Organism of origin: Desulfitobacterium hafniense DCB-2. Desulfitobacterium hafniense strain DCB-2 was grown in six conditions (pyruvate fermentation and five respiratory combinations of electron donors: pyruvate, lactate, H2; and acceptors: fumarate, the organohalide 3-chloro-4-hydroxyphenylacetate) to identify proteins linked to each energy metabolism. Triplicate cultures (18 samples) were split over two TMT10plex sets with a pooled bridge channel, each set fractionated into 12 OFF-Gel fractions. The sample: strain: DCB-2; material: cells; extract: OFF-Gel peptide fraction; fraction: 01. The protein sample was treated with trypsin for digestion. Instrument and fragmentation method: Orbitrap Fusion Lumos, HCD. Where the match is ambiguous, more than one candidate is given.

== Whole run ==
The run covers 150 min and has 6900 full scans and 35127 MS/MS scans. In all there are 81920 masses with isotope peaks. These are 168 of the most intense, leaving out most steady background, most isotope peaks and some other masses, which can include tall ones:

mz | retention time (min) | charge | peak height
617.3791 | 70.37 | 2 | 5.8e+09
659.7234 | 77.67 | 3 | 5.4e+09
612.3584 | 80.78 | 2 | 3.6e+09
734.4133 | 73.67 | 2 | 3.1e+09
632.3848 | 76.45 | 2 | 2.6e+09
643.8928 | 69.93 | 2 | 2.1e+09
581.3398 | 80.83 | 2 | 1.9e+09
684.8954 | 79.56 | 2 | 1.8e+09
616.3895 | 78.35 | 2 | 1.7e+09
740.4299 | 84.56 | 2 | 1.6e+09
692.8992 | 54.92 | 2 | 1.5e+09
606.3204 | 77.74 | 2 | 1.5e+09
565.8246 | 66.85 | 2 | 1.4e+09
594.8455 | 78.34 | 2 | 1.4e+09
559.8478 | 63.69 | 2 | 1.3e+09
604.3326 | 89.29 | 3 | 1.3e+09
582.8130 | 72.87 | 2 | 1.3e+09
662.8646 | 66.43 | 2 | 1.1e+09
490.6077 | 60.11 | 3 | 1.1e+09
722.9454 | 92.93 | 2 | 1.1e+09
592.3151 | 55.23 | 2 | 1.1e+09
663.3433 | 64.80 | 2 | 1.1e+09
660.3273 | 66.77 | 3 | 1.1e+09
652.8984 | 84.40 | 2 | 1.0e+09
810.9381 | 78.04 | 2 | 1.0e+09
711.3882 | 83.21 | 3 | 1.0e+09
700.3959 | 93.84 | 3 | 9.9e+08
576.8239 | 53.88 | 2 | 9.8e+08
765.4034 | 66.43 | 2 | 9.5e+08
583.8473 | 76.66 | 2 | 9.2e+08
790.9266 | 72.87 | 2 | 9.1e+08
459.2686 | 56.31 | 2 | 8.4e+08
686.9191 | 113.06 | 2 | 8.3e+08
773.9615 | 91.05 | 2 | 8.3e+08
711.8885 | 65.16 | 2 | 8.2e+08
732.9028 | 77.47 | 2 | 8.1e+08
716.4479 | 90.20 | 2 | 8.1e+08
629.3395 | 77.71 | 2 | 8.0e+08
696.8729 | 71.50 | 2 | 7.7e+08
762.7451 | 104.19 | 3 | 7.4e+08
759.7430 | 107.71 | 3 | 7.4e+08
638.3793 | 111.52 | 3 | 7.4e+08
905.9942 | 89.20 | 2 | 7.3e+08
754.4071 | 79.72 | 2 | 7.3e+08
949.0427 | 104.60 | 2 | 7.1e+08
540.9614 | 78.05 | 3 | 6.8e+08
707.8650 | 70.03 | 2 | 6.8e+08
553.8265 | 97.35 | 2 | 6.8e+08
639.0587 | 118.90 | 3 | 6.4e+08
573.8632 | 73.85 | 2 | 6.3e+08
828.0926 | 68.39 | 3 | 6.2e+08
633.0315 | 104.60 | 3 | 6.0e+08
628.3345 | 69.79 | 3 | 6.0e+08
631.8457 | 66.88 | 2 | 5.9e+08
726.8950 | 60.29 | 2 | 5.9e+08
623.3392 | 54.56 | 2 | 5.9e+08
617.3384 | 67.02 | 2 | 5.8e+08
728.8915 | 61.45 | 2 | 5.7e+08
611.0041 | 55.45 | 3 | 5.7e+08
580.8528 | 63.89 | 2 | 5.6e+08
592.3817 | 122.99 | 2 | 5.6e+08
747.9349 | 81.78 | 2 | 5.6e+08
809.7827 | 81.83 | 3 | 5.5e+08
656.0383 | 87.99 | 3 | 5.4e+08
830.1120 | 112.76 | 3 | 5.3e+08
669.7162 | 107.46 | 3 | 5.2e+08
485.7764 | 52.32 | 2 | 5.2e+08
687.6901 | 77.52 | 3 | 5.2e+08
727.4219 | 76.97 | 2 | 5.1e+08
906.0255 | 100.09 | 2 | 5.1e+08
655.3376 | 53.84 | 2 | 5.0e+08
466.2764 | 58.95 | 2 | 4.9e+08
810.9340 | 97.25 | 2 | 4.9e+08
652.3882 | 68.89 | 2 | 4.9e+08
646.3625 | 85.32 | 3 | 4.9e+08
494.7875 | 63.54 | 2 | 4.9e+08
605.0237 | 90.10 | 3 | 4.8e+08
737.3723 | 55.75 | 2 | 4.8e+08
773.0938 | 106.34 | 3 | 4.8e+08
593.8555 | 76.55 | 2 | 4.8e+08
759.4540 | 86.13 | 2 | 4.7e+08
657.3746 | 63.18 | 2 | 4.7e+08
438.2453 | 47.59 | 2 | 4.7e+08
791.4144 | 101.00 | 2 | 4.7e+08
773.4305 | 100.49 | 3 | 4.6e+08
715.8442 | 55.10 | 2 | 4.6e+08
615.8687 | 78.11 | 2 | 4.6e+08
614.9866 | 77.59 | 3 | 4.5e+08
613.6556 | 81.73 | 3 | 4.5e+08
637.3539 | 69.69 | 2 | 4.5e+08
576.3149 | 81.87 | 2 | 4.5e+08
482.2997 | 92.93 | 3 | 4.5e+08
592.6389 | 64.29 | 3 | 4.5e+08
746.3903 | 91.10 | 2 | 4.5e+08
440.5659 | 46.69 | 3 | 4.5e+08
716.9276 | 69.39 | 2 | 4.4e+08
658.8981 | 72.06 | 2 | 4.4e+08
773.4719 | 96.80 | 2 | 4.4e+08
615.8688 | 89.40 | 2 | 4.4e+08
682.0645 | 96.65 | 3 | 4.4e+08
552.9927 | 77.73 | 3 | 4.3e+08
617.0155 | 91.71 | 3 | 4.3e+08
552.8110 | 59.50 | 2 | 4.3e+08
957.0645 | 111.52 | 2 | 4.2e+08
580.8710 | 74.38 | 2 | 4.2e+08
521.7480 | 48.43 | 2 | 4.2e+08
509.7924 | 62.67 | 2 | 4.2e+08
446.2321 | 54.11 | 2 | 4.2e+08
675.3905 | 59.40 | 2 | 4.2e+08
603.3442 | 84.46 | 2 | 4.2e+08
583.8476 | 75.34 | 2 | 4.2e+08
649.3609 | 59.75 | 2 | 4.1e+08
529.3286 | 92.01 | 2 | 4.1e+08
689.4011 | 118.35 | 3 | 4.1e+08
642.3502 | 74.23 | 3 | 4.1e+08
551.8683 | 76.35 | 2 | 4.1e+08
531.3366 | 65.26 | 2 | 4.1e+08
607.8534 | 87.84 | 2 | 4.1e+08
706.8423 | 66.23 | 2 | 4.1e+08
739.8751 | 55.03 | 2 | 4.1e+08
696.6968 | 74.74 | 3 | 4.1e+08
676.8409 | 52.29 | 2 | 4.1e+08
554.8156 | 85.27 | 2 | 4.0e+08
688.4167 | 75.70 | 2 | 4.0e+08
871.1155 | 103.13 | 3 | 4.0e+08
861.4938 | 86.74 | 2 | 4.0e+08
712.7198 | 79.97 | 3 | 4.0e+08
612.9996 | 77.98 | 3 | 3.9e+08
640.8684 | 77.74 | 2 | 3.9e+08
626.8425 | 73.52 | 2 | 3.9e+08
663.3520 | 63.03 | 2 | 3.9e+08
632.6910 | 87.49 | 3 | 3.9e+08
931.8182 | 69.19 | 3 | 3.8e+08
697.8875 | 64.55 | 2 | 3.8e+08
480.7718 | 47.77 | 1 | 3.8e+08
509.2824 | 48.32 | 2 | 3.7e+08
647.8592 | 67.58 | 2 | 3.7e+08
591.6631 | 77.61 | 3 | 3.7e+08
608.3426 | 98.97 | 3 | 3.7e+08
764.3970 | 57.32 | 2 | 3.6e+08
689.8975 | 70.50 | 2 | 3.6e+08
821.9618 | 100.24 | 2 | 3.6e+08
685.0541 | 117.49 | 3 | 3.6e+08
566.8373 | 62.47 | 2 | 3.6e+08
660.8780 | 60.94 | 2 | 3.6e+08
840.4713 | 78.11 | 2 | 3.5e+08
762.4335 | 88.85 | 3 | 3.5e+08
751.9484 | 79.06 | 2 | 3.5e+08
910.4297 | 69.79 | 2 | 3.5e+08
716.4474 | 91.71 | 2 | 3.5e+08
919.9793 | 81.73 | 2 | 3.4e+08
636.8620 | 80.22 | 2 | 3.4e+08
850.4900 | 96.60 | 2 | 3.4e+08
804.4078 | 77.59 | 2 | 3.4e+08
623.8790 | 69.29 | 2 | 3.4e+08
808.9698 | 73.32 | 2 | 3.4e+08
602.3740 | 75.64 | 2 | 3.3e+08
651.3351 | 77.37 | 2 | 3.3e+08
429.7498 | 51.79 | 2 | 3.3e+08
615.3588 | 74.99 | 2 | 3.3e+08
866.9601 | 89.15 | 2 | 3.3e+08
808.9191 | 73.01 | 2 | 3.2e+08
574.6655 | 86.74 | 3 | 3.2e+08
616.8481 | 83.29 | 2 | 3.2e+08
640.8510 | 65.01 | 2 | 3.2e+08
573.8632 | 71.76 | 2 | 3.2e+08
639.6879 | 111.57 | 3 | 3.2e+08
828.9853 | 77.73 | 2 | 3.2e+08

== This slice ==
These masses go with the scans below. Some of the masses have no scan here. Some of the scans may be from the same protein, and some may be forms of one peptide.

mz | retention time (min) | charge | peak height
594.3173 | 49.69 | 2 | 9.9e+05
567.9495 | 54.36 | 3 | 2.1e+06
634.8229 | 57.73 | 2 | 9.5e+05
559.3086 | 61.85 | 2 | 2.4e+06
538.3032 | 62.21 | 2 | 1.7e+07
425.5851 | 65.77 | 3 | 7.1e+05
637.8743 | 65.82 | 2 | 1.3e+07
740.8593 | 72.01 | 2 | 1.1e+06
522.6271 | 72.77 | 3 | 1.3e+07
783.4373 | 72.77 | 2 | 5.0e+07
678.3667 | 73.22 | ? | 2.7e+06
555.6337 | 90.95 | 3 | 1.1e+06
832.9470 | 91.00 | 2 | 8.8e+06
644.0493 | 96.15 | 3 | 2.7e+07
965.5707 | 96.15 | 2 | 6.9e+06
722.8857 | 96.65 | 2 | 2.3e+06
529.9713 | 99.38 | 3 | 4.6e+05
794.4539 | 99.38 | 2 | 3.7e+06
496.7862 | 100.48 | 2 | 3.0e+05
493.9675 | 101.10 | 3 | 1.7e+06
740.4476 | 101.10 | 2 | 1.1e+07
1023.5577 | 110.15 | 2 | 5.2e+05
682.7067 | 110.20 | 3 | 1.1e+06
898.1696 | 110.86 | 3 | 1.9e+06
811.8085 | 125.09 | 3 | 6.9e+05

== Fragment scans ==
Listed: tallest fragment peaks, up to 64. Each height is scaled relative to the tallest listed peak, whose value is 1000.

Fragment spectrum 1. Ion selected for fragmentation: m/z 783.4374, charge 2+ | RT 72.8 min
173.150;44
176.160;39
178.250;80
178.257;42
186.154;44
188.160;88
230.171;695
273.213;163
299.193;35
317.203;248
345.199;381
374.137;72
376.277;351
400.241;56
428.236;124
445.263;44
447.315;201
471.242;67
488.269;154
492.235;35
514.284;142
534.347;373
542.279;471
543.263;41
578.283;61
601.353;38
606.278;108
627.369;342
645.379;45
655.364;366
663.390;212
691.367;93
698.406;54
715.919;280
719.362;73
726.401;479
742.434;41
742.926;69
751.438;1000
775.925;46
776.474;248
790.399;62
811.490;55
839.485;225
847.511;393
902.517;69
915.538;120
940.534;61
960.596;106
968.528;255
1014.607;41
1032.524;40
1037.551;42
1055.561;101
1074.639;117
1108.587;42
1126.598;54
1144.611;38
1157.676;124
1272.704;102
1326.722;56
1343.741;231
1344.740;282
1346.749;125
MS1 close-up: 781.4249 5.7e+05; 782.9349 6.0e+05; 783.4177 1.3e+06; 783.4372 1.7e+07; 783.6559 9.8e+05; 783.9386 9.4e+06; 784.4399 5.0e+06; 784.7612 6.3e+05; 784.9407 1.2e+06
Best match: (tmt)-DM(ox)NIALESAK(tmt)
How sure: 0.99
Source protein: 6-phosphogluconate dehydrogenase NAD-binding (Dhaf_1318, B8G256)
Peaks accounted for: cleaved tag at 230.17; a1 at 317.20; b1 at 345.20; y1 at 376.28; b2-CH4SO at 428.24; y2 at 447.32; b2 at 492.24; y3 at 534.35; b3-CH4SO at 542.28; a3 at 578.28; b3 at 606.28; y4-H2O at 645.38; b4-CH4SO at 655.36; y4 at 663.39; a4 at 691.37; b4 at 719.36; b5-CH4SO at 726.40; parent-CH4SO++ at 751.44; y5 at 776.47; b5 at 790.40; b6-CH4SO at 839.49; y6 at 847.51; y7 at 960.60; b7-CH4SO at 968.53; b7 at 1032.52; b8-CH4SO at 1055.56; y8 at 1074.64; b9-CH4SO at 1126.60; y9-CH4SO at 1157.68

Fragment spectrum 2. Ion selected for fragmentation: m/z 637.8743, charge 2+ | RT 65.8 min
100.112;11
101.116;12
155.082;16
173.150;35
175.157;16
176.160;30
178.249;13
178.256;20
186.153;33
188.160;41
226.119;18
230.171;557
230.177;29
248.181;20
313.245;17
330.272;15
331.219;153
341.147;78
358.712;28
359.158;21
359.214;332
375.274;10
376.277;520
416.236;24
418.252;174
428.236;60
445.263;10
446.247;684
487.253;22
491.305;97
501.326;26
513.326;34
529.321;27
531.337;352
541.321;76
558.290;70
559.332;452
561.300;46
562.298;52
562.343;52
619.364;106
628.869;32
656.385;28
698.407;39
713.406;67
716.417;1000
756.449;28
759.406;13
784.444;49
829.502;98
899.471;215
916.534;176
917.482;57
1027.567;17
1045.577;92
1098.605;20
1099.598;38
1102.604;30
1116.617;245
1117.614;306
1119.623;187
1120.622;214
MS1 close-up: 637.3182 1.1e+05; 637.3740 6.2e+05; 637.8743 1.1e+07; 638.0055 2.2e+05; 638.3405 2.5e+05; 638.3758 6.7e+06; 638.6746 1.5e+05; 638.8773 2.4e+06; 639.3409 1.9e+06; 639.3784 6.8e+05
Best match: (tmt)-ESLPGADK(tmt)
How sure: 0.99
Source protein: DNA mismatch repair protein MutL (mutL, B8FWE6)
Peaks accounted for: int PG at 155.08; int PGA at 226.12; cleaved tag at 230.17; a1 at 331.22; int PGAD at 341.15; y5++ at 358.71; b1 at 359.21; y1 at 376.28; a2 at 418.25; b2-H2O at 428.24; b2 at 446.25; y2 at 491.31; a3 at 531.34; b3-H2O at 541.32; b3 at 559.33; y3 at 562.34; y4 at 619.36; parent-H2O++ at 628.87; b4 at 656.39; y5-H2O at 698.41; b5 at 713.41; y5 at 716.42; a6 at 756.45; b6 at 784.44; y6 at 829.50; b7 at 899.47; y7 at 916.53

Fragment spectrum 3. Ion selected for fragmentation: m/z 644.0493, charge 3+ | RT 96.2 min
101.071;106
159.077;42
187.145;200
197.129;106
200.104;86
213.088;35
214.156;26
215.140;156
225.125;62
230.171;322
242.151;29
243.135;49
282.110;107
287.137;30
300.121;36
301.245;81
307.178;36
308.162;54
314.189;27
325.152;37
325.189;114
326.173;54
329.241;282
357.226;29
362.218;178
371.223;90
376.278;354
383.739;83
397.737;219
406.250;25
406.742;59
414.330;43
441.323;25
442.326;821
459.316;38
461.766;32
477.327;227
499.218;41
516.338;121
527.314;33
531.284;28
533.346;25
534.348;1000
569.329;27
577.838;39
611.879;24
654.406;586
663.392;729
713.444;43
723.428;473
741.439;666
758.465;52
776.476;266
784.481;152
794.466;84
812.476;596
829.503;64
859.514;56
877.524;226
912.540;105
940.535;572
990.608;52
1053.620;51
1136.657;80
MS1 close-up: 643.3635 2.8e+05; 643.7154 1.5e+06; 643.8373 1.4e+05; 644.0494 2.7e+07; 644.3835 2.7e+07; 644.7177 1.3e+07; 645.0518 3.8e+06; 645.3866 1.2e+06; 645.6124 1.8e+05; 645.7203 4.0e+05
Best match: (tmt)-VLPDSAQLTLEGTK(tmt)
How sure: 0.99
Source protein: Riboflavin synthase (Dhaf_2809, B8FXB4)
Peaks accounted for: imm. Q at 101.07; int SA at 159.08; int LT-CO at 187.15; int LT-H2O at 197.13; int AQ at 200.10; int PD at 213.09; int QL-CO at 214.16; int LT at 215.14; int LE-H2O at 225.13; cleaved tag at 230.17; int QL at 242.15; int LE at 243.14; int PDS-H2O at 282.11; int SAQ at 287.14; int PDS at 300.12; a1 at 301.25; int LPD at 326.17; b1 at 329.24; y1 at 376.28; a2 at 414.33; b2 at 442.33; y2-H2O at 459.32; y2 at 477.33; int PDSAQ at 499.22; y3-H2O at 516.34; y3 at 534.35; b4 at 654.41; y4 at 663.39; a5 at 713.44; b5-H2O at 723.43; b5 at 741.44; y5-H2O at 758.47; y5 at 776.48; a6 at 784.48; b6-H2O at 794.47; b6 at 812.48; y6-H2O at 859.51; y6 at 877.52; a7 at 912.54; b7 at 940.54; y7 at 990.61; b8 at 1053.62; b9-H2O at 1136.66

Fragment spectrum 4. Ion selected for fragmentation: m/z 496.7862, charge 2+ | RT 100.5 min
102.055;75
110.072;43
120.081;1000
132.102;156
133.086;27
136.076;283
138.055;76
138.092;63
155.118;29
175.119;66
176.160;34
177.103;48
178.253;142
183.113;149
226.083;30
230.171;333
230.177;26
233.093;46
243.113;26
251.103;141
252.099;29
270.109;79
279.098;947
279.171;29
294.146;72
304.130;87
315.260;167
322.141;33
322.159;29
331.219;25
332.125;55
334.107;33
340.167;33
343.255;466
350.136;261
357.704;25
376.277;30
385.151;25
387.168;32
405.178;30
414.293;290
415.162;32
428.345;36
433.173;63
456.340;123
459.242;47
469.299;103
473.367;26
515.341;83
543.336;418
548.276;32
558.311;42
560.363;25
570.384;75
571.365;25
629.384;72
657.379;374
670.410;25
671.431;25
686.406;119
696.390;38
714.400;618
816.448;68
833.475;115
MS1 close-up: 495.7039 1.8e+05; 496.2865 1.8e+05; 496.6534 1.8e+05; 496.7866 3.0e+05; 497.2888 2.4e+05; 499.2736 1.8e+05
Best match: (tmt)-LAENGFI
How sure: 0.98
Source protein: Riboflavin synthase (Dhaf_2809, B8FXB4)
Peaks accounted for: imm. E at 102.06; imm. F at 120.08; y1 at 132.10; cleaved tag at 230.17; y2 at 279.17; a1 at 315.26; b1 at 343.26; b2 at 414.29; a3 at 515.34; b3 at 543.34; a4 at 629.38; b4 at 657.38; a5 at 686.41; b5-H2O at 696.39; b5 at 714.40

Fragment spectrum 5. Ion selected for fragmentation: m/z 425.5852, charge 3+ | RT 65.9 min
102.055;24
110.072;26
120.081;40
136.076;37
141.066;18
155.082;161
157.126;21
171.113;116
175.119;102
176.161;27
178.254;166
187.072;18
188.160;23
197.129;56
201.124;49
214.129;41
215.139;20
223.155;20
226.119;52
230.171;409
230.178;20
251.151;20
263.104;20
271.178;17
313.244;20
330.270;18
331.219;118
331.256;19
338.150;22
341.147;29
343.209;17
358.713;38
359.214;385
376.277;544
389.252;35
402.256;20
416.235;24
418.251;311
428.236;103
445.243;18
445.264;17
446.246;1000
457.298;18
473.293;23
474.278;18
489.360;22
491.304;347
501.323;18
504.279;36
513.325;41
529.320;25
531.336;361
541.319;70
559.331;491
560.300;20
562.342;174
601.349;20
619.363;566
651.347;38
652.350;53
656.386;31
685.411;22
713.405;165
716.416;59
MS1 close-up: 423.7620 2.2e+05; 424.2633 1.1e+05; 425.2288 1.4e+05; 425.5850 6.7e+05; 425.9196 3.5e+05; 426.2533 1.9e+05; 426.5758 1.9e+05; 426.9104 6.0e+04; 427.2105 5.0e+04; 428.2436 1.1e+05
Same neutral mass as scan 2, in a different charge state and at about the same time. Recurring here: that scan's b4, b5, y1, y2, y3, y4, y5 and y5++.
Best match: (tmt)-ESLPGADK(tmt)
How sure: 0.99
Source protein: DNA mismatch repair protein MutL (mutL, B8FWE6)
Peaks accounted for: imm. E at 102.06; int PG at 155.08; int AD at 187.07; int SL at 201.12; int PGA at 226.12; cleaved tag at 230.17; a1 at 331.22; int PGAD at 341.15; y5++ at 358.71; b1 at 359.21; y1 at 376.28; a2 at 418.25; b2-H2O at 428.24; b2 at 446.25; y2-H2O at 473.29; y2-NH3 at 474.28; y2 at 491.30; a3 at 531.34; b3-H2O at 541.32; b3 at 559.33; y3 at 562.34; y4-H2O at 601.35; y4 at 619.36; b4 at 656.39; a5 at 685.41; b5 at 713.41; y5 at 716.42

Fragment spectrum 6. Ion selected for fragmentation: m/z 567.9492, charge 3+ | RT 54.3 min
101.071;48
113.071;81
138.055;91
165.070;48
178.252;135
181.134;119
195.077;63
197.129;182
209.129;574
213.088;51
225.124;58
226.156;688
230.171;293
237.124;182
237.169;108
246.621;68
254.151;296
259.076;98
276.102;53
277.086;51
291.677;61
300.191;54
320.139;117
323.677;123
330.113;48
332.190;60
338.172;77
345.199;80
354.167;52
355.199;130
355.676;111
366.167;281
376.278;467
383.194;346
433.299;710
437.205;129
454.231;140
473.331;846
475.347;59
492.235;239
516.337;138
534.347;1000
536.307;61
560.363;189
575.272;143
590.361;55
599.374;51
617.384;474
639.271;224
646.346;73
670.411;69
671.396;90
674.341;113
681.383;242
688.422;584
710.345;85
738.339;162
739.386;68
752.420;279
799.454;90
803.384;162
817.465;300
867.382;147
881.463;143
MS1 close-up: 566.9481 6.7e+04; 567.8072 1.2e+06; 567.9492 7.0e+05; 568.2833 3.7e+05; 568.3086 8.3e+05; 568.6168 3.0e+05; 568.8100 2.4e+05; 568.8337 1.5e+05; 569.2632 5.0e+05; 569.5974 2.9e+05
Best match: (tmt)-DMM(diox)VEM(ox)QSPK(tmt)
How sure: 0.50
Runners-up: (tmt)-DM(diox)MVEM(ox)QSPK(tmt), 0.40
The peaks do not settle the modification site.
Source protein: Ferredoxin (Dhaf_3879, B8FSA7)
Fragments explained for the first candidate: imm. Q at 101.07; cleaved tag at 230.17; y2++ at 237.17; b1 at 345.20; y1 at 376.28; y2 at 473.33; y3 at 560.36; b3 at 639.27; y4-H2O at 670.41; y4-NH3 at 671.40; y4 at 688.42; a4 at 710.35; b4 at 738.34; b5 at 867.38

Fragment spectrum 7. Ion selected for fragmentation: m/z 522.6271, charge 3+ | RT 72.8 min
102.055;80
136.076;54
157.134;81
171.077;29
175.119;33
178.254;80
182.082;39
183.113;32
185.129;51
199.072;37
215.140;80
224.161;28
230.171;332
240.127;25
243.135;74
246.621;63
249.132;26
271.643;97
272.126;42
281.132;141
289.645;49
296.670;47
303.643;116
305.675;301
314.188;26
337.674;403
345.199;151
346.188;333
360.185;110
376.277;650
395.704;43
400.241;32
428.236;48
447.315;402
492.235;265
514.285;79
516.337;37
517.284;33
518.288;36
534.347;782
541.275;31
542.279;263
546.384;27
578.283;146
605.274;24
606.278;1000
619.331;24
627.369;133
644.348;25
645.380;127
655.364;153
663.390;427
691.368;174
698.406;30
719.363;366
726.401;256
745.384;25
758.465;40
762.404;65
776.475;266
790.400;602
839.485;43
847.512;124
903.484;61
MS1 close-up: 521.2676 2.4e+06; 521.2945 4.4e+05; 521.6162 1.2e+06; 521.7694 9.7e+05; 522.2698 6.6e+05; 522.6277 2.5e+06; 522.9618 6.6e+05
Same neutral mass as scan 1, in a different charge state and at about the same time. Recurring here: scan 1's b4, b5, y1, y2, y3, y4, y5 and y6.
Best match: (tmt)-DM(ox)NIALESAK(tmt)
How sure: 0.99
Source protein: 6-phosphogluconate dehydrogenase NAD-binding (Dhaf_1318, B8G256)
Peaks accounted for: imm. E at 102.06; int IA-CO at 157.13; int IA at 185.13; int LE-CO at 215.14; y2++ at 224.16; cleaved tag at 230.17; int LE at 243.14; b1 at 345.20; y1 at 376.28; b2-CH4SO at 428.24; y2 at 447.32; b2 at 492.24; y3-H2O at 516.34; y3 at 534.35; b3-CH4SO at 542.28; a3 at 578.28; b3 at 606.28; y4-H2O at 645.38; b4-CH4SO at 655.36; y4 at 663.39; a4 at 691.37; b4 at 719.36; b5-CH4SO at 726.40; y5-H2O at 758.47; a5 at 762.40; y5 at 776.48; b5 at 790.40; b6-CH4SO at 839.49; y6 at 847.51; b6 at 903.48

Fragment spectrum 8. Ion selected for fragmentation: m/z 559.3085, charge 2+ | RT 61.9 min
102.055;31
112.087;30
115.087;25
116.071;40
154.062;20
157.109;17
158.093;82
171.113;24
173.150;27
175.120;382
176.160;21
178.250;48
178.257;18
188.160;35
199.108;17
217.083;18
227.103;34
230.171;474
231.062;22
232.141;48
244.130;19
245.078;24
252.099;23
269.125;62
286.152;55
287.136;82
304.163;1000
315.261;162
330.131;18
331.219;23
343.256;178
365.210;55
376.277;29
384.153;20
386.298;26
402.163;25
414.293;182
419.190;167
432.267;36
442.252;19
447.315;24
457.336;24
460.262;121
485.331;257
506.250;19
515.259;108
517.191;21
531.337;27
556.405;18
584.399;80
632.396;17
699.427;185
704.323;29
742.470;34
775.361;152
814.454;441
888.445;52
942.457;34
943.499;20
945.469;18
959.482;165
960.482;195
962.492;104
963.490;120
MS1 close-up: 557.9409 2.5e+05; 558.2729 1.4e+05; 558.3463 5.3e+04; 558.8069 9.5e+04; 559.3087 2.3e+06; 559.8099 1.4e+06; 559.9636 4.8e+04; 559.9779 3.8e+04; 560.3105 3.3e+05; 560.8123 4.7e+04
Best match: (tmt)-IAAVDDER
How sure: 0.99
Source protein: Stage 0 sporulation protein A homolog (Dhaf_1568, B8FP93)
Peaks accounted for: imm. E at 102.06; imm. R-NH3 at 112.09; y1-H2O at 157.11; y1-NH3 at 158.09; int AV at 171.11; y1 at 175.12; int DE-CO at 217.08; cleaved tag at 230.17; int DD at 231.06; int DE at 245.08; y2-H2O at 286.15; y2-NH3 at 287.14; y2 at 304.16; a1 at 315.26; int VDD at 330.13; b1 at 343.26; a2 at 386.30; y3-NH3 at 402.16; b2 at 414.29; y3 at 419.19; a3 at 457.34; b3 at 485.33; y4-NH3 at 517.19; a4 at 556.41; b4 at 584.40; b5 at 699.43; y6 at 704.32; y7 at 775.36; b6 at 814.45; b7 at 943.50

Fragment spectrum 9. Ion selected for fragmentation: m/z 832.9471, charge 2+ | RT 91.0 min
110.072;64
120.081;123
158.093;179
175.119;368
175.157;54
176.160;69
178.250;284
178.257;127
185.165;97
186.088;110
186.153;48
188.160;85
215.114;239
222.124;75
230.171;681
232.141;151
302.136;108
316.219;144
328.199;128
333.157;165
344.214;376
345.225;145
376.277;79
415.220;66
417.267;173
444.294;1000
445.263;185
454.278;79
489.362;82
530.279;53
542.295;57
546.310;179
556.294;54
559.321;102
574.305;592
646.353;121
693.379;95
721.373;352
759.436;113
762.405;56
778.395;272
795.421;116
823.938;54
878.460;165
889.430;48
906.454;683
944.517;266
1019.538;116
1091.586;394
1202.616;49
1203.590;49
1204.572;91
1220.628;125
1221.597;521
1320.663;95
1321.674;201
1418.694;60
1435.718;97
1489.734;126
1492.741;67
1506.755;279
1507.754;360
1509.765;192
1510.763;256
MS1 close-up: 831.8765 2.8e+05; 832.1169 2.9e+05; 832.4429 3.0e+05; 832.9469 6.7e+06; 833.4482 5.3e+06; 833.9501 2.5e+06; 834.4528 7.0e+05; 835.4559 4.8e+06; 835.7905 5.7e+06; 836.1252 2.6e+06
Best match: (tmt)-NTEFGQISDVIGR
How sure: 0.99
Source protein: DNA mismatch repair protein MutL (mutL, B8FWE6)
Peaks accounted for: imm. F at 120.08; y1-NH3 at 158.09; y1 at 175.12; int GQ at 186.09; y2-NH3 at 215.11; cleaved tag at 230.17; y2 at 232.14; int SDV at 302.14; a1 at 316.22; y3-NH3 at 328.20; int FGQ at 333.16; b1 at 344.21; y3 at 345.23; int ISDV at 415.22; a2 at 417.27; y4 at 444.29; b2 at 445.26; y5-NH3 at 542.30; a3 at 546.31; b3-H2O at 556.29; y5 at 559.32; b3 at 574.31; y6 at 646.35; a4 at 693.38; b4 at 721.37; y7 at 759.44; b5 at 778.40; parent-H2O++ at 823.94; a6 at 878.46; b6-NH3 at 889.43; b6 at 906.45; y9 at 944.52; b7 at 1019.54; y10 at 1091.59; y11-H2O at 1202.62; b9-H2O at 1203.59; b9-NH3 at 1204.57; y11 at 1220.63; b9 at 1221.60; b10 at 1320.66; y12 at 1321.67

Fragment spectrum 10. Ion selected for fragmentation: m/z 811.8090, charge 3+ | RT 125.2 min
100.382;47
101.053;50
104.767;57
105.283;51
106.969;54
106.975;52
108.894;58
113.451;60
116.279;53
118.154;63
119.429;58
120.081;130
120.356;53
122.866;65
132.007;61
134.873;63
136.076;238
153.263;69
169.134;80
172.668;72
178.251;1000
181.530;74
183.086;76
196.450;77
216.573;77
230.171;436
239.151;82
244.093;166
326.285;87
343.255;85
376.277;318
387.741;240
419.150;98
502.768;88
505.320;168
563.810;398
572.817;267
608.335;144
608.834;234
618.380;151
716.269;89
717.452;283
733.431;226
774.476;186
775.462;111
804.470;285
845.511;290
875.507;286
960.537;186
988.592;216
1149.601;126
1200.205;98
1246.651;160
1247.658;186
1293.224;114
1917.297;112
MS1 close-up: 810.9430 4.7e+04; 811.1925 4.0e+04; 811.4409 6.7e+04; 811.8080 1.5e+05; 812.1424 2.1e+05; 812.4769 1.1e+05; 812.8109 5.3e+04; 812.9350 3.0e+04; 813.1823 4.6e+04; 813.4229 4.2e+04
Best match: (tmt)-IAGFVGADTTAVLLAADLEK(tmt)
How sure: 0.99
Source protein: Ferredoxin (Dhaf_3879, B8FSA7)
Peaks accounted for: imm. F at 120.08; cleaved tag at 230.17; int GAD at 244.09; b1 at 343.26; y1 at 376.28; y2 at 505.32; b4 at 618.38; b5 at 717.45; y4 at 733.43; b6 at 774.48; y5 at 804.47; b7 at 845.51; y6 at 875.51; b8 at 960.54; y7 at 988.59

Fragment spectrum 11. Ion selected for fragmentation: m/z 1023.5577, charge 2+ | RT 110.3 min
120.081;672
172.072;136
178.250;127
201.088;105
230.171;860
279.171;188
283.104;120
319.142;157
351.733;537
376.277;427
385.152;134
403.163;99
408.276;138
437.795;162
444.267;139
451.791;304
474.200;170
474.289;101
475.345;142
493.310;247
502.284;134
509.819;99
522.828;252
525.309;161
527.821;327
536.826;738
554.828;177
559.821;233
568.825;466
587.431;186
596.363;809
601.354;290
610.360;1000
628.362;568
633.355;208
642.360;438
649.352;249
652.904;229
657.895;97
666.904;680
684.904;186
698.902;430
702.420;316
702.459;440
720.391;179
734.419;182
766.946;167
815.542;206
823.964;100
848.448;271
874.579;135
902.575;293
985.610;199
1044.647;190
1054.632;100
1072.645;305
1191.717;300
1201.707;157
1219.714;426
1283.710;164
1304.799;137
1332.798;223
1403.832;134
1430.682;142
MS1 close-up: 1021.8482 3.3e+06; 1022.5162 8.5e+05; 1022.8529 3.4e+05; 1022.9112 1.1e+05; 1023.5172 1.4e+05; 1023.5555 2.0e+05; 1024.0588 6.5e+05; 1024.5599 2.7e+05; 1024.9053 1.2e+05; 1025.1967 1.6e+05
Best match: (tmt)-K(tmt)DLSM(ox)SFLAENGFI
How sure: 0.99
Source protein: Riboflavin synthase (Dhaf_2809, B8FXB4)
Peaks accounted for: imm. F at 120.08; cleaved tag at 230.17; y2 at 279.17; b1 at 587.43; b7-H2O++ at 633.36; b7++ at 642.36; b8++ at 698.90; b2 at 702.46; b9++ at 734.42; b3 at 815.54; a4 at 874.58; b4 at 902.58; b5-CH4SO at 985.61; b6-CH4SO at 1072.65; b7-CH4SO at 1219.71; b7 at 1283.71; b8-CH4SO at 1332.80; b9-CH4SO at 1403.83

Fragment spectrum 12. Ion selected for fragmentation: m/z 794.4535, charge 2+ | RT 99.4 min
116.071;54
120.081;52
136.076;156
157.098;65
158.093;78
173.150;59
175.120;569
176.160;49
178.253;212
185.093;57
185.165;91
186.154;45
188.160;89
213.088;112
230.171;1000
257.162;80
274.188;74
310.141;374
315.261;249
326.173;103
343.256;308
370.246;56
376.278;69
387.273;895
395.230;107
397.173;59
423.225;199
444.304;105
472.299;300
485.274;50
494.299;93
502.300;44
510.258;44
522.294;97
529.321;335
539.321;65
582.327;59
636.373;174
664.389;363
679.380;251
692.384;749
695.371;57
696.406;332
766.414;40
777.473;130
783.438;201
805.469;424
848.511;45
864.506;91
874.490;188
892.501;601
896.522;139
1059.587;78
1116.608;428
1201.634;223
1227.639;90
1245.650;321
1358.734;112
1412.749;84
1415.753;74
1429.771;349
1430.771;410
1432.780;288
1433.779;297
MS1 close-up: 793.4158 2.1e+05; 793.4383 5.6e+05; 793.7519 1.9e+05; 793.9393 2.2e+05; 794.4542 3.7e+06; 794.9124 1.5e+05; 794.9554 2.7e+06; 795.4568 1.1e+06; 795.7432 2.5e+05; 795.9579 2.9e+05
Best match: (tmt)-LEGYISPPDLVR
How sure: 0.99
Source protein: DNA mismatch repair protein MutL (mutL, B8FWE6)
Peaks accounted for: imm. Y at 136.08; int SP-CO at 157.10; y1-NH3 at 158.09; y1 at 175.12; int SP at 185.09; int PD at 213.09; cleaved tag at 230.17; y2-NH3 at 257.16; y2 at 274.19; int PPD at 310.14; a1 at 315.26; int PDL at 326.17; b1 at 343.26; y3-NH3 at 370.25; y3 at 387.27; int ISPP at 395.23; int SPPD at 397.17; int PPDL at 423.23; a2 at 444.30; b2 at 472.30; y4-NH3 at 485.27; y4 at 502.30; int PPDLV at 522.29; b3 at 529.32; y5-NH3 at 582.33; a4 at 664.39; y6-NH3 at 679.38; b4 at 692.38; y6 at 696.41; y7-NH3 at 766.41; a5 at 777.47; y7 at 783.44; b5 at 805.47; a6 at 864.51; b6-H2O at 874.49; b6 at 892.50; y8 at 896.52; y9 at 1059.59; y10 at 1116.61; b9 at 1201.63; y11-H2O at 1227.64; y11 at 1245.65

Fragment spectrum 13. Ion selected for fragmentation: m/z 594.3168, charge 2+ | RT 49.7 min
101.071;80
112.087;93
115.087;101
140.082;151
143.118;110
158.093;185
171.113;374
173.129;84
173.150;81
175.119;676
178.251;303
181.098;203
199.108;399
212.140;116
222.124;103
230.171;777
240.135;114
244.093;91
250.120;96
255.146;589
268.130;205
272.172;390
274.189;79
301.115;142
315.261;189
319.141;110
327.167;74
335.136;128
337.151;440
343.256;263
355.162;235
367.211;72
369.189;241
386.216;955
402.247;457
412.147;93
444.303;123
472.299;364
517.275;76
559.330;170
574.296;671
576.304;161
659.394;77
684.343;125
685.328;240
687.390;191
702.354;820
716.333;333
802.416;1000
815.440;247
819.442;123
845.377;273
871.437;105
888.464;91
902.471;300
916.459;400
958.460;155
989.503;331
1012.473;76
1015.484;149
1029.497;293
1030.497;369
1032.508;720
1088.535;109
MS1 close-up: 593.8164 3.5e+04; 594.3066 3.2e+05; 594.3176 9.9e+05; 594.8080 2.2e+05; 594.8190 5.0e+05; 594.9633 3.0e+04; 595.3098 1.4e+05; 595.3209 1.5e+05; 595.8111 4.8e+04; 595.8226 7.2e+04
Best match: (tmt)-LESQDNPR
How sure: 0.99
Source protein: Binding-protein-dependent transport systems inner membrane component (Dhaf_2631, B8FVE8)
Peaks accounted for: imm. Q at 101.07; imm. R-NH3 at 112.09; y1-NH3 at 158.09; y1 at 175.12; cleaved tag at 230.17; y2-NH3 at 255.15; y2 at 272.17; a1 at 315.26; b1 at 343.26; y3-NH3 at 369.19; y3 at 386.22; a2 at 444.30; b2 at 472.30; b3 at 559.33; a4 at 659.39; b4 at 687.39; y6 at 716.33; b5 at 802.42; y7 at 845.38; a6 at 888.46; b6 at 916.46

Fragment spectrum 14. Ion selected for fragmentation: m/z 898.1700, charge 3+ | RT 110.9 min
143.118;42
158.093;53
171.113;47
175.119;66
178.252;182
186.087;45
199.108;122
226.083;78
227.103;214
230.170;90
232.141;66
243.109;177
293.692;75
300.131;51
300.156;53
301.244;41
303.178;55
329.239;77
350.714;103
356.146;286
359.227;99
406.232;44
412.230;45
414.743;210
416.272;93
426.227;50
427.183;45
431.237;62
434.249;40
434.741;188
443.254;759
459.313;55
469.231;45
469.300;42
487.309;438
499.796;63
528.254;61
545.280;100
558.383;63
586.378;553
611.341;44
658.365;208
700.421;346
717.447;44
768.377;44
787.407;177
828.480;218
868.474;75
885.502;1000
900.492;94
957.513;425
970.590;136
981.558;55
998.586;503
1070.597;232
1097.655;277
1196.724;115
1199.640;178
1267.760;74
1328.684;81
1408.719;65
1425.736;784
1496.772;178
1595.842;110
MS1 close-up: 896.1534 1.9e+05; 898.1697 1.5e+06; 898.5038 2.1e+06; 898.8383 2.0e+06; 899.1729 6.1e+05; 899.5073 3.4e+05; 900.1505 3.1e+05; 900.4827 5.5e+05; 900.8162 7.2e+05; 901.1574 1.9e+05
Best match: (tmt)-VSAVNQGLVVAPEELGLEINQAGR
How sure: 0.99
Source protein: Ferredoxin (Dhaf_3879, B8FSA7)
Peaks accounted for: int AV-CO at 143.12; y1-NH3 at 158.09; int AV at 171.11; y1 at 175.12; int QG at 186.09; int PE-CO at 199.11; int PE at 227.10; cleaved tag at 230.17; y2 at 232.14; int NQ at 243.11; int NQG at 300.13; int ELG at 300.16; a1 at 301.24; y3 at 303.18; b1 at 329.24; int PEE at 356.15; b2 at 416.27; int APEE at 427.18; y4 at 431.24; a3 at 459.31; int PEEL at 469.23; b3-H2O at 469.30; b3 at 487.31; y5-NH3 at 528.25; y5 at 545.28; a4 at 558.38; b4 at 586.38; y6 at 658.37; b5 at 700.42; y7 at 787.41; b6 at 828.48; b7-NH3 at 868.47; b7 at 885.50; y8 at 900.49; y9 at 957.51; a8 at 970.59; b8-NH3 at 981.56; b8 at 998.59; y10 at 1070.60; b9 at 1097.66; b10 at 1196.72; y11 at 1199.64; b11 at 1267.76; y12 at 1328.68; y13-NH3 at 1408.72; y13 at 1425.74; y14 at 1496.77; y15 at 1595.84

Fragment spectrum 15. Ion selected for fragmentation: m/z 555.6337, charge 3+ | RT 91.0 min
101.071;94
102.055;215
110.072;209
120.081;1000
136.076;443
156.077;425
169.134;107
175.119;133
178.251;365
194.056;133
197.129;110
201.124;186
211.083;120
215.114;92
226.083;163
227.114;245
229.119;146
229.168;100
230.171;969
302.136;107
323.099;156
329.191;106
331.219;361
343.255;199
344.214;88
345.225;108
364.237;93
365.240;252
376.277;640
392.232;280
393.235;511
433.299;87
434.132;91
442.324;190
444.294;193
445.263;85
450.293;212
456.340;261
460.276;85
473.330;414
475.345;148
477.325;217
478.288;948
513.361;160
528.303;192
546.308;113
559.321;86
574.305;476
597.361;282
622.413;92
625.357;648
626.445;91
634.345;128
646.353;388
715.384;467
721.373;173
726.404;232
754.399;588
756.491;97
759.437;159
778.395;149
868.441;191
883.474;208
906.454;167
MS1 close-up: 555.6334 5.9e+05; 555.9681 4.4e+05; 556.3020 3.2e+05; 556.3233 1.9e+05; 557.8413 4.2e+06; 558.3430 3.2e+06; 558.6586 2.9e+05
The same neutral mass as scan 9, in a different charge state and at about the same time. The peaks in common include that scan's b5, b6, y1, y3, y4, y5, y6 and y7.
Best match: (tmt)-NTEFGQISDVIGR
How sure: 0.99
Source protein: DNA mismatch repair protein MutL (mutL, B8FWE6)
Peaks accounted for: imm. Q at 101.07; imm. E at 102.06; imm. F at 120.08; y1 at 175.12; y2-NH3 at 215.11; cleaved tag at 230.17; int SDV at 302.14; b1 at 344.21; y3 at 345.23; y4 at 444.29; b2 at 445.26; a3 at 546.31; y5 at 559.32; b3 at 574.31; y6 at 646.35; b4 at 721.37; y7 at 759.44; b5 at 778.40; b6 at 906.45

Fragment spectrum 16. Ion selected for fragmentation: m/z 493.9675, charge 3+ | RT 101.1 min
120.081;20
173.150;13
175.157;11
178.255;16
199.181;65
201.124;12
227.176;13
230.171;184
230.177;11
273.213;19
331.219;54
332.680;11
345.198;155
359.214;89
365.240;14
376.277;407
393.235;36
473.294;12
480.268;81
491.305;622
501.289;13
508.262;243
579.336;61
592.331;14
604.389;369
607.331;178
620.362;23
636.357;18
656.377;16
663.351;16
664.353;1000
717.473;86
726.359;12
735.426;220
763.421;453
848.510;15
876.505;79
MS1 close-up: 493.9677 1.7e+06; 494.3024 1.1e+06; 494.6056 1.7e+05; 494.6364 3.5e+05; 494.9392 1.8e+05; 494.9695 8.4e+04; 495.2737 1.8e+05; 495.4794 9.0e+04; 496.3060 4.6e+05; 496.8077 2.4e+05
Best match: (tmt)-DYVGVLLDK(tmt)
How sure: 0.99
Source protein: Flagellar protein FlaG protein (Dhaf_4190, B8FTV5)
Peaks accounted for: int LL-CO at 199.18; int LL at 227.18; cleaved tag at 230.17; b1 at 345.20; y1 at 376.28; y2-H2O at 473.29; a2 at 480.27; y2 at 491.31; b2 at 508.26; a3 at 579.34; y3 at 604.39; b3 at 607.33; a4 at 636.36; b4 at 664.35; y4 at 717.47; a5 at 735.43; b5 at 763.42; a6 at 848.51; b6 at 876.51

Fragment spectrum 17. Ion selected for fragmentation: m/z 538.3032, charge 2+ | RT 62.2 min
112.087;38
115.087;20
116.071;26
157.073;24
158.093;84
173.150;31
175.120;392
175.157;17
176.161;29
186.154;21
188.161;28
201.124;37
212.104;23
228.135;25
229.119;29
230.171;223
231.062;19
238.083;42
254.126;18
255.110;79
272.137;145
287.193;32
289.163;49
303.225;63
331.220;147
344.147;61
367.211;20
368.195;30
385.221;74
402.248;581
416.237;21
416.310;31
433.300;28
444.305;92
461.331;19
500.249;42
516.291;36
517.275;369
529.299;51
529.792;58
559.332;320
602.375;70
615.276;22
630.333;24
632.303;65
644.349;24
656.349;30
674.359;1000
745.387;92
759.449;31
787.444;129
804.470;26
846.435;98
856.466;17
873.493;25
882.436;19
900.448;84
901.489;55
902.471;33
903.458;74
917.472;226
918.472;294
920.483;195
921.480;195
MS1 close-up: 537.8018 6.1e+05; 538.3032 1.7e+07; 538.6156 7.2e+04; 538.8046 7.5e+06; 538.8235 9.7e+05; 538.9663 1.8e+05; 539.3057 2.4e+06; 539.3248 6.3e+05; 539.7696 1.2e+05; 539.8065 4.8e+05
Best match: (tmt)-TIDDLNR
How sure: 0.99
Source protein: DNA mismatch repair protein MutL (mutL, B8FWE6)
Peaks accounted for: imm. R-NH3 at 112.09; y1-NH3 at 158.09; y1 at 175.12; int ID-CO at 201.12; int LN at 228.14; int ID at 229.12; cleaved tag at 230.17; int DD at 231.06; y2-NH3 at 272.14; y2 at 289.16; a1 at 303.23; b1 at 331.22; int IDD at 344.15; y3-NH3 at 385.22; y3 at 402.25; a2 at 416.31; b2 at 444.31; y4-NH3 at 500.25; y4 at 517.28; parent-H2O++ at 529.30; parent-NH3++ at 529.79; b3 at 559.33; y5-NH3 at 615.28; y5 at 632.30; b4-H2O at 656.35; b4 at 674.36; y6 at 745.39; a5 at 759.45; b5 at 787.44; a6 at 873.49; b6 at 901.49

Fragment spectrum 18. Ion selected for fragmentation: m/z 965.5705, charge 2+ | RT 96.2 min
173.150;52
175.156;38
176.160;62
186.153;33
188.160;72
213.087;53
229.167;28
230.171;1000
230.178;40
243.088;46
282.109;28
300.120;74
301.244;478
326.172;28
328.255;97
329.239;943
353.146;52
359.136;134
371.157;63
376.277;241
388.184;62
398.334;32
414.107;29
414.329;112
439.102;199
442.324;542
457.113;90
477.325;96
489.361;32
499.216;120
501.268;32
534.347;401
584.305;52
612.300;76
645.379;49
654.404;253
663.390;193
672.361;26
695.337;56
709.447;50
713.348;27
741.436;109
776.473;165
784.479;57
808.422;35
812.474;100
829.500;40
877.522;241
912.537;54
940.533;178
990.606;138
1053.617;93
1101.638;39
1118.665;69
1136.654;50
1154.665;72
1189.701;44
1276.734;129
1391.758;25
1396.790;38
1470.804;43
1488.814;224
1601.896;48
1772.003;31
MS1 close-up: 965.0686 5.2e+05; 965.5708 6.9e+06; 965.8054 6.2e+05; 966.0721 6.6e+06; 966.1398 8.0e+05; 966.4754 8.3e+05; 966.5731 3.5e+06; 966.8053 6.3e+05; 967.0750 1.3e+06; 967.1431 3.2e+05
The same neutral mass as scan 3, at another charge and at about the same time. Recurring here: that scan's b8, y1, y2, y3, y4, y5, y6 and y7.
Best match: (tmt)-VLPDSAQLTLEGTK(tmt)
How sure: 0.99
Source protein: Riboflavin synthase (Dhaf_2809, B8FXB4)
Peaks accounted for: int PD at 213.09; cleaved tag at 230.17; int PDS-H2O at 282.11; int PDS at 300.12; a1 at 301.24; int LPD at 326.17; b1 at 329.24; int PDSA at 371.16; y1 at 376.28; a2 at 414.33; b2 at 442.32; y2 at 477.33; int PDSAQ at 499.22; y3 at 534.35; int PDSAQL at 612.30; y4-H2O at 645.38; b4 at 654.40; y4 at 663.39; b5 at 741.44; y5 at 776.47; a6 at 784.48; b6 at 812.47; y6 at 877.52; a7 at 912.54; b7 at 940.53; y7 at 990.61; b8 at 1053.62; y8-NH3 at 1101.64; y8 at 1118.67; b9-H2O at 1136.65; b9 at 1154.67; y9 at 1189.70; y10 at 1276.73; y11 at 1391.76; b11 at 1396.79; y12-H2O at 1470.80; y12 at 1488.81; y13 at 1601.90

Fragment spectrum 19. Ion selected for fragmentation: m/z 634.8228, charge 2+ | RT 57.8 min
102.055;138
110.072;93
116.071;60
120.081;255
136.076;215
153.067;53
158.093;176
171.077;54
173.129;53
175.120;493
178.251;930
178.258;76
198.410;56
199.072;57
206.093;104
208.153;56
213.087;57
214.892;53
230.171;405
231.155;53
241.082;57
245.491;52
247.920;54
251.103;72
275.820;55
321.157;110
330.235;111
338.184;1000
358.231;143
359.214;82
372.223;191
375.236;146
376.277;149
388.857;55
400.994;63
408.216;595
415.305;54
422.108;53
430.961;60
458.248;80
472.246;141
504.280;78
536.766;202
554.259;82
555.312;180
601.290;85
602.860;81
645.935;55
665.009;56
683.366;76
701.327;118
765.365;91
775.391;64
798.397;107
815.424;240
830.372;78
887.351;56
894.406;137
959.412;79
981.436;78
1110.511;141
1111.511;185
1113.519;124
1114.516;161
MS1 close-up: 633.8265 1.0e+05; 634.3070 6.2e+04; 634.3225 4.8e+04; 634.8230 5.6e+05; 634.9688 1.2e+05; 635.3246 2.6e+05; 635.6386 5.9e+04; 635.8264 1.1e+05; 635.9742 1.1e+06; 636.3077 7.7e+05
Best match: (tmt)-QYDEESLR
How sure: 0.98
Source protein: Transcriptional regulator, MerR family (Dhaf_2824, B8FXC9)
Peaks accounted for: imm. E at 102.06; imm. Y at 136.08; y1-NH3 at 158.09; y1 at 175.12; cleaved tag at 230.17; a1 at 330.24; b1 at 358.23; y3 at 375.24; y4 at 504.28; b4 at 765.37; b5 at 894.41; b6 at 981.44

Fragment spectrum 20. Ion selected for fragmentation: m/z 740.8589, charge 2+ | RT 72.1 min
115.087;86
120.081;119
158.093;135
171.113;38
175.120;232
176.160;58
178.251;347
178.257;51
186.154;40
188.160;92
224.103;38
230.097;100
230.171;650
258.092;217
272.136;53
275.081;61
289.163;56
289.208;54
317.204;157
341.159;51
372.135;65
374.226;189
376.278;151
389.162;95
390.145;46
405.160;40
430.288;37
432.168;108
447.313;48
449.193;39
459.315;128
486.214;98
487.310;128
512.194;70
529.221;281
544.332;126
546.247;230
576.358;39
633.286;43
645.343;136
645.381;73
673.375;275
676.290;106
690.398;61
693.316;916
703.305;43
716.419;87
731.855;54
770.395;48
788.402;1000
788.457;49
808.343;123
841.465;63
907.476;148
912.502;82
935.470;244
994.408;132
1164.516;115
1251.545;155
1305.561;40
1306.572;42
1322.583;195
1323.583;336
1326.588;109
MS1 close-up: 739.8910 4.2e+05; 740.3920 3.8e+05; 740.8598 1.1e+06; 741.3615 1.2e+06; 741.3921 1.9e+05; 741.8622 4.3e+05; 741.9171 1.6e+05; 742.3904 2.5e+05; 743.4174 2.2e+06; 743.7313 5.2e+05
Best match: (tmt)-SGLGEDFPC(cam)GGR
How sure: 0.99
Source protein: Ferredoxin (Dhaf_3879, B8FSA7)
Peaks accounted for: imm. F at 120.08; y1-NH3 at 158.09; int GL at 171.11; y1 at 175.12; int PC(cam)-CO at 230.10; cleaved tag at 230.17; int PC(cam) at 258.09; y3-NH3 at 272.14; int C(cam)GG at 275.08; y3 at 289.16; a1 at 289.21; b1 at 317.20; int PC(cam)GG at 372.14; b2 at 374.23; int FPC(cam) at 405.16; y4-NH3 at 432.17; y4 at 449.19; a3 at 459.32; b3 at 487.31; y5-NH3 at 529.22; b4 at 544.33; y5 at 546.25; a5 at 645.38; b5 at 673.38; y6-NH3 at 676.29; y6 at 693.32; parent-H2O++ at 731.86; b6-H2O at 770.40; b6 at 788.40; y7 at 808.34; a7 at 907.48; b7 at 935.47; y9 at 994.41; y11 at 1164.52

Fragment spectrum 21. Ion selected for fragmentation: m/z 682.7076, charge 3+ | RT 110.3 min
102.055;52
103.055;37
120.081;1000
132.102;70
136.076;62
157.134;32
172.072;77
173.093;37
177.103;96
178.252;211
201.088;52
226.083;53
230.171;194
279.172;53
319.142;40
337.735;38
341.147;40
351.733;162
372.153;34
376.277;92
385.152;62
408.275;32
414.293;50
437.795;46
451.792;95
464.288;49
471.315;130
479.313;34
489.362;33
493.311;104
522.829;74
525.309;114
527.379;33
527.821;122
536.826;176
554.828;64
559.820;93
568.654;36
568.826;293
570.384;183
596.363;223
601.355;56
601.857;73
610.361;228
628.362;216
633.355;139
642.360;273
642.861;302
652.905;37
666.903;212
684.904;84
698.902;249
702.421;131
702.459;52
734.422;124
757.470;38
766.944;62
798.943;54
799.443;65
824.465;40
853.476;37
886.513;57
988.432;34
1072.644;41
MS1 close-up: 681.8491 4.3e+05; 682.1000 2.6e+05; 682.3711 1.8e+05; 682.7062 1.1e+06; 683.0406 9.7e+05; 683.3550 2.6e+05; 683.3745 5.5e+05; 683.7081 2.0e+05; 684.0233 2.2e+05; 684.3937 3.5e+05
Same neutral mass as scan 11, in a different charge state and at about the same time. The peaks in common include scan 11's b2, b7++, b8++, b9++ and y2.
Best match: (tmt)-K(tmt)DLSM(ox)SFLAENGFI
How sure: 0.99
Source protein: Riboflavin synthase (Dhaf_2809, B8FXB4)
Peaks accounted for: imm. E at 102.06; imm. F at 120.08; y1 at 132.10; cleaved tag at 230.17; y2 at 279.17; int NGF at 319.14; b2++ at 351.73; int AENG at 372.15; b3++ at 408.28; b4++ at 451.79; b5++ at 525.31; b6-H2O++ at 559.82; b6++ at 568.83; b7-H2O++ at 633.36; b7++ at 642.36; b7++ M+1 at 642.86; b8++ at 698.90; b2 at 702.46; b9++ at 734.42; b10++ at 798.94; b10++ M+1 at 799.44; b6-CH4SO at 1072.64

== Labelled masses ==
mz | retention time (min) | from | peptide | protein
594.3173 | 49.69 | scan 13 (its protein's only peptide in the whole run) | (tmt)-LESQDNPR | Binding-protein-dependent transport systems inner membrane component (B8FVE8) (rests on one peptide)
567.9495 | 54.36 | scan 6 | (tmt)-DMM(diox)VEM(ox)QSPK(tmt) (site uncertain) | Ferredoxin (B8FSA7)
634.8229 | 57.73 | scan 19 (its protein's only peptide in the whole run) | (tmt)-QYDEESLR | Transcriptional regulator, MerR family (B8FXC9) (rests on one peptide)
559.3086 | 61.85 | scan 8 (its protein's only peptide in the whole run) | (tmt)-IAAVDDER | Stage 0 sporulation protein A homolog (B8FP93) (rests on one peptide)
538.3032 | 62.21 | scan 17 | (tmt)-TIDDLNR | mutL
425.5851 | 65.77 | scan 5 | (tmt)-ESLPGADK(tmt) | mutL
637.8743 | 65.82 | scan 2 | (tmt)-ESLPGADK(tmt) | mutL
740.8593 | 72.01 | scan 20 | (tmt)-SGLGEDFPC(cam)GGR | Ferredoxin (B8FSA7)
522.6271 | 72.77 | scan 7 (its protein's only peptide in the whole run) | (tmt)-DM(ox)NIALESAK(tmt) | 6-phosphogluconate dehydrogenase NAD-binding (B8G256) (rests on one peptide)
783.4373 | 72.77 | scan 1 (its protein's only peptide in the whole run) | (tmt)-DM(ox)NIALESAK(tmt) | 6-phosphogluconate dehydrogenase NAD-binding (B8G256) (rests on one peptide)
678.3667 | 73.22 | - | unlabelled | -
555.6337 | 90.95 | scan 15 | (tmt)-NTEFGQISDVIGR | mutL
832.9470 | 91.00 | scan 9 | (tmt)-NTEFGQISDVIGR | mutL
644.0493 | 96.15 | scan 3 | (tmt)-VLPDSAQLTLEGTK(tmt) | Riboflavin synthase (B8FXB4)
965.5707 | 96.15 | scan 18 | (tmt)-VLPDSAQLTLEGTK(tmt) | Riboflavin synthase (B8FXB4)
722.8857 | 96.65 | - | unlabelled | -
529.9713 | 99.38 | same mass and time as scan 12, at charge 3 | (tmt)-LEGYISPPDLVR | mutL
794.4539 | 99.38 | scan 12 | (tmt)-LEGYISPPDLVR | mutL
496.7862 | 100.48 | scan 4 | (tmt)-LAENGFI | Riboflavin synthase (B8FXB4)
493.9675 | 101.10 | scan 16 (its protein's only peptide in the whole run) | (tmt)-DYVGVLLDK(tmt) | Flagellar protein FlaG protein (B8FTV5) (rests on one peptide)
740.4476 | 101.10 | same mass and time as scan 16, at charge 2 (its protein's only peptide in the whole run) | (tmt)-DYVGVLLDK(tmt) | Flagellar protein FlaG protein (B8FTV5) (rests on one peptide)
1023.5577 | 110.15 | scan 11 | (tmt)-K(tmt)DLSM(ox)SFLAENGFI | Riboflavin synthase (B8FXB4)
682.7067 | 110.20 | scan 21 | (tmt)-K(tmt)DLSM(ox)SFLAENGFI | Riboflavin synthase (B8FXB4)
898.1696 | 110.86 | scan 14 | (tmt)-VSAVNQGLVVAPEELGLEINQAGR | Ferredoxin (B8FSA7)
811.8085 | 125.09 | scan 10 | (tmt)-IAGFVGADTTAVLLAADLEK(tmt) | Ferredoxin (B8FSA7)

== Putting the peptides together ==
- Scans 2, 5, 9, 12, 15 and 17: 4 peptides of DNA mismatch repair protein MutL (mutL, B8FWE6). These scans cover residues 84-90, 166-178, 234-245 and 347-354 of its 730 residues.
- Scans 3, 4, 11, 18 and 21: 3 peptides of Riboflavin synthase (Dhaf_2809, B8FXB4). These scans cover residues 17-30 and 201-214 of its 214 residues.
- Scans 6, 10, 14 and 20: 4 peptides of Ferredoxin (Dhaf_3879, B8FSA7). These scans cover residues 30-41, 86-95, 307-330 and 337-356 of its 616 residues.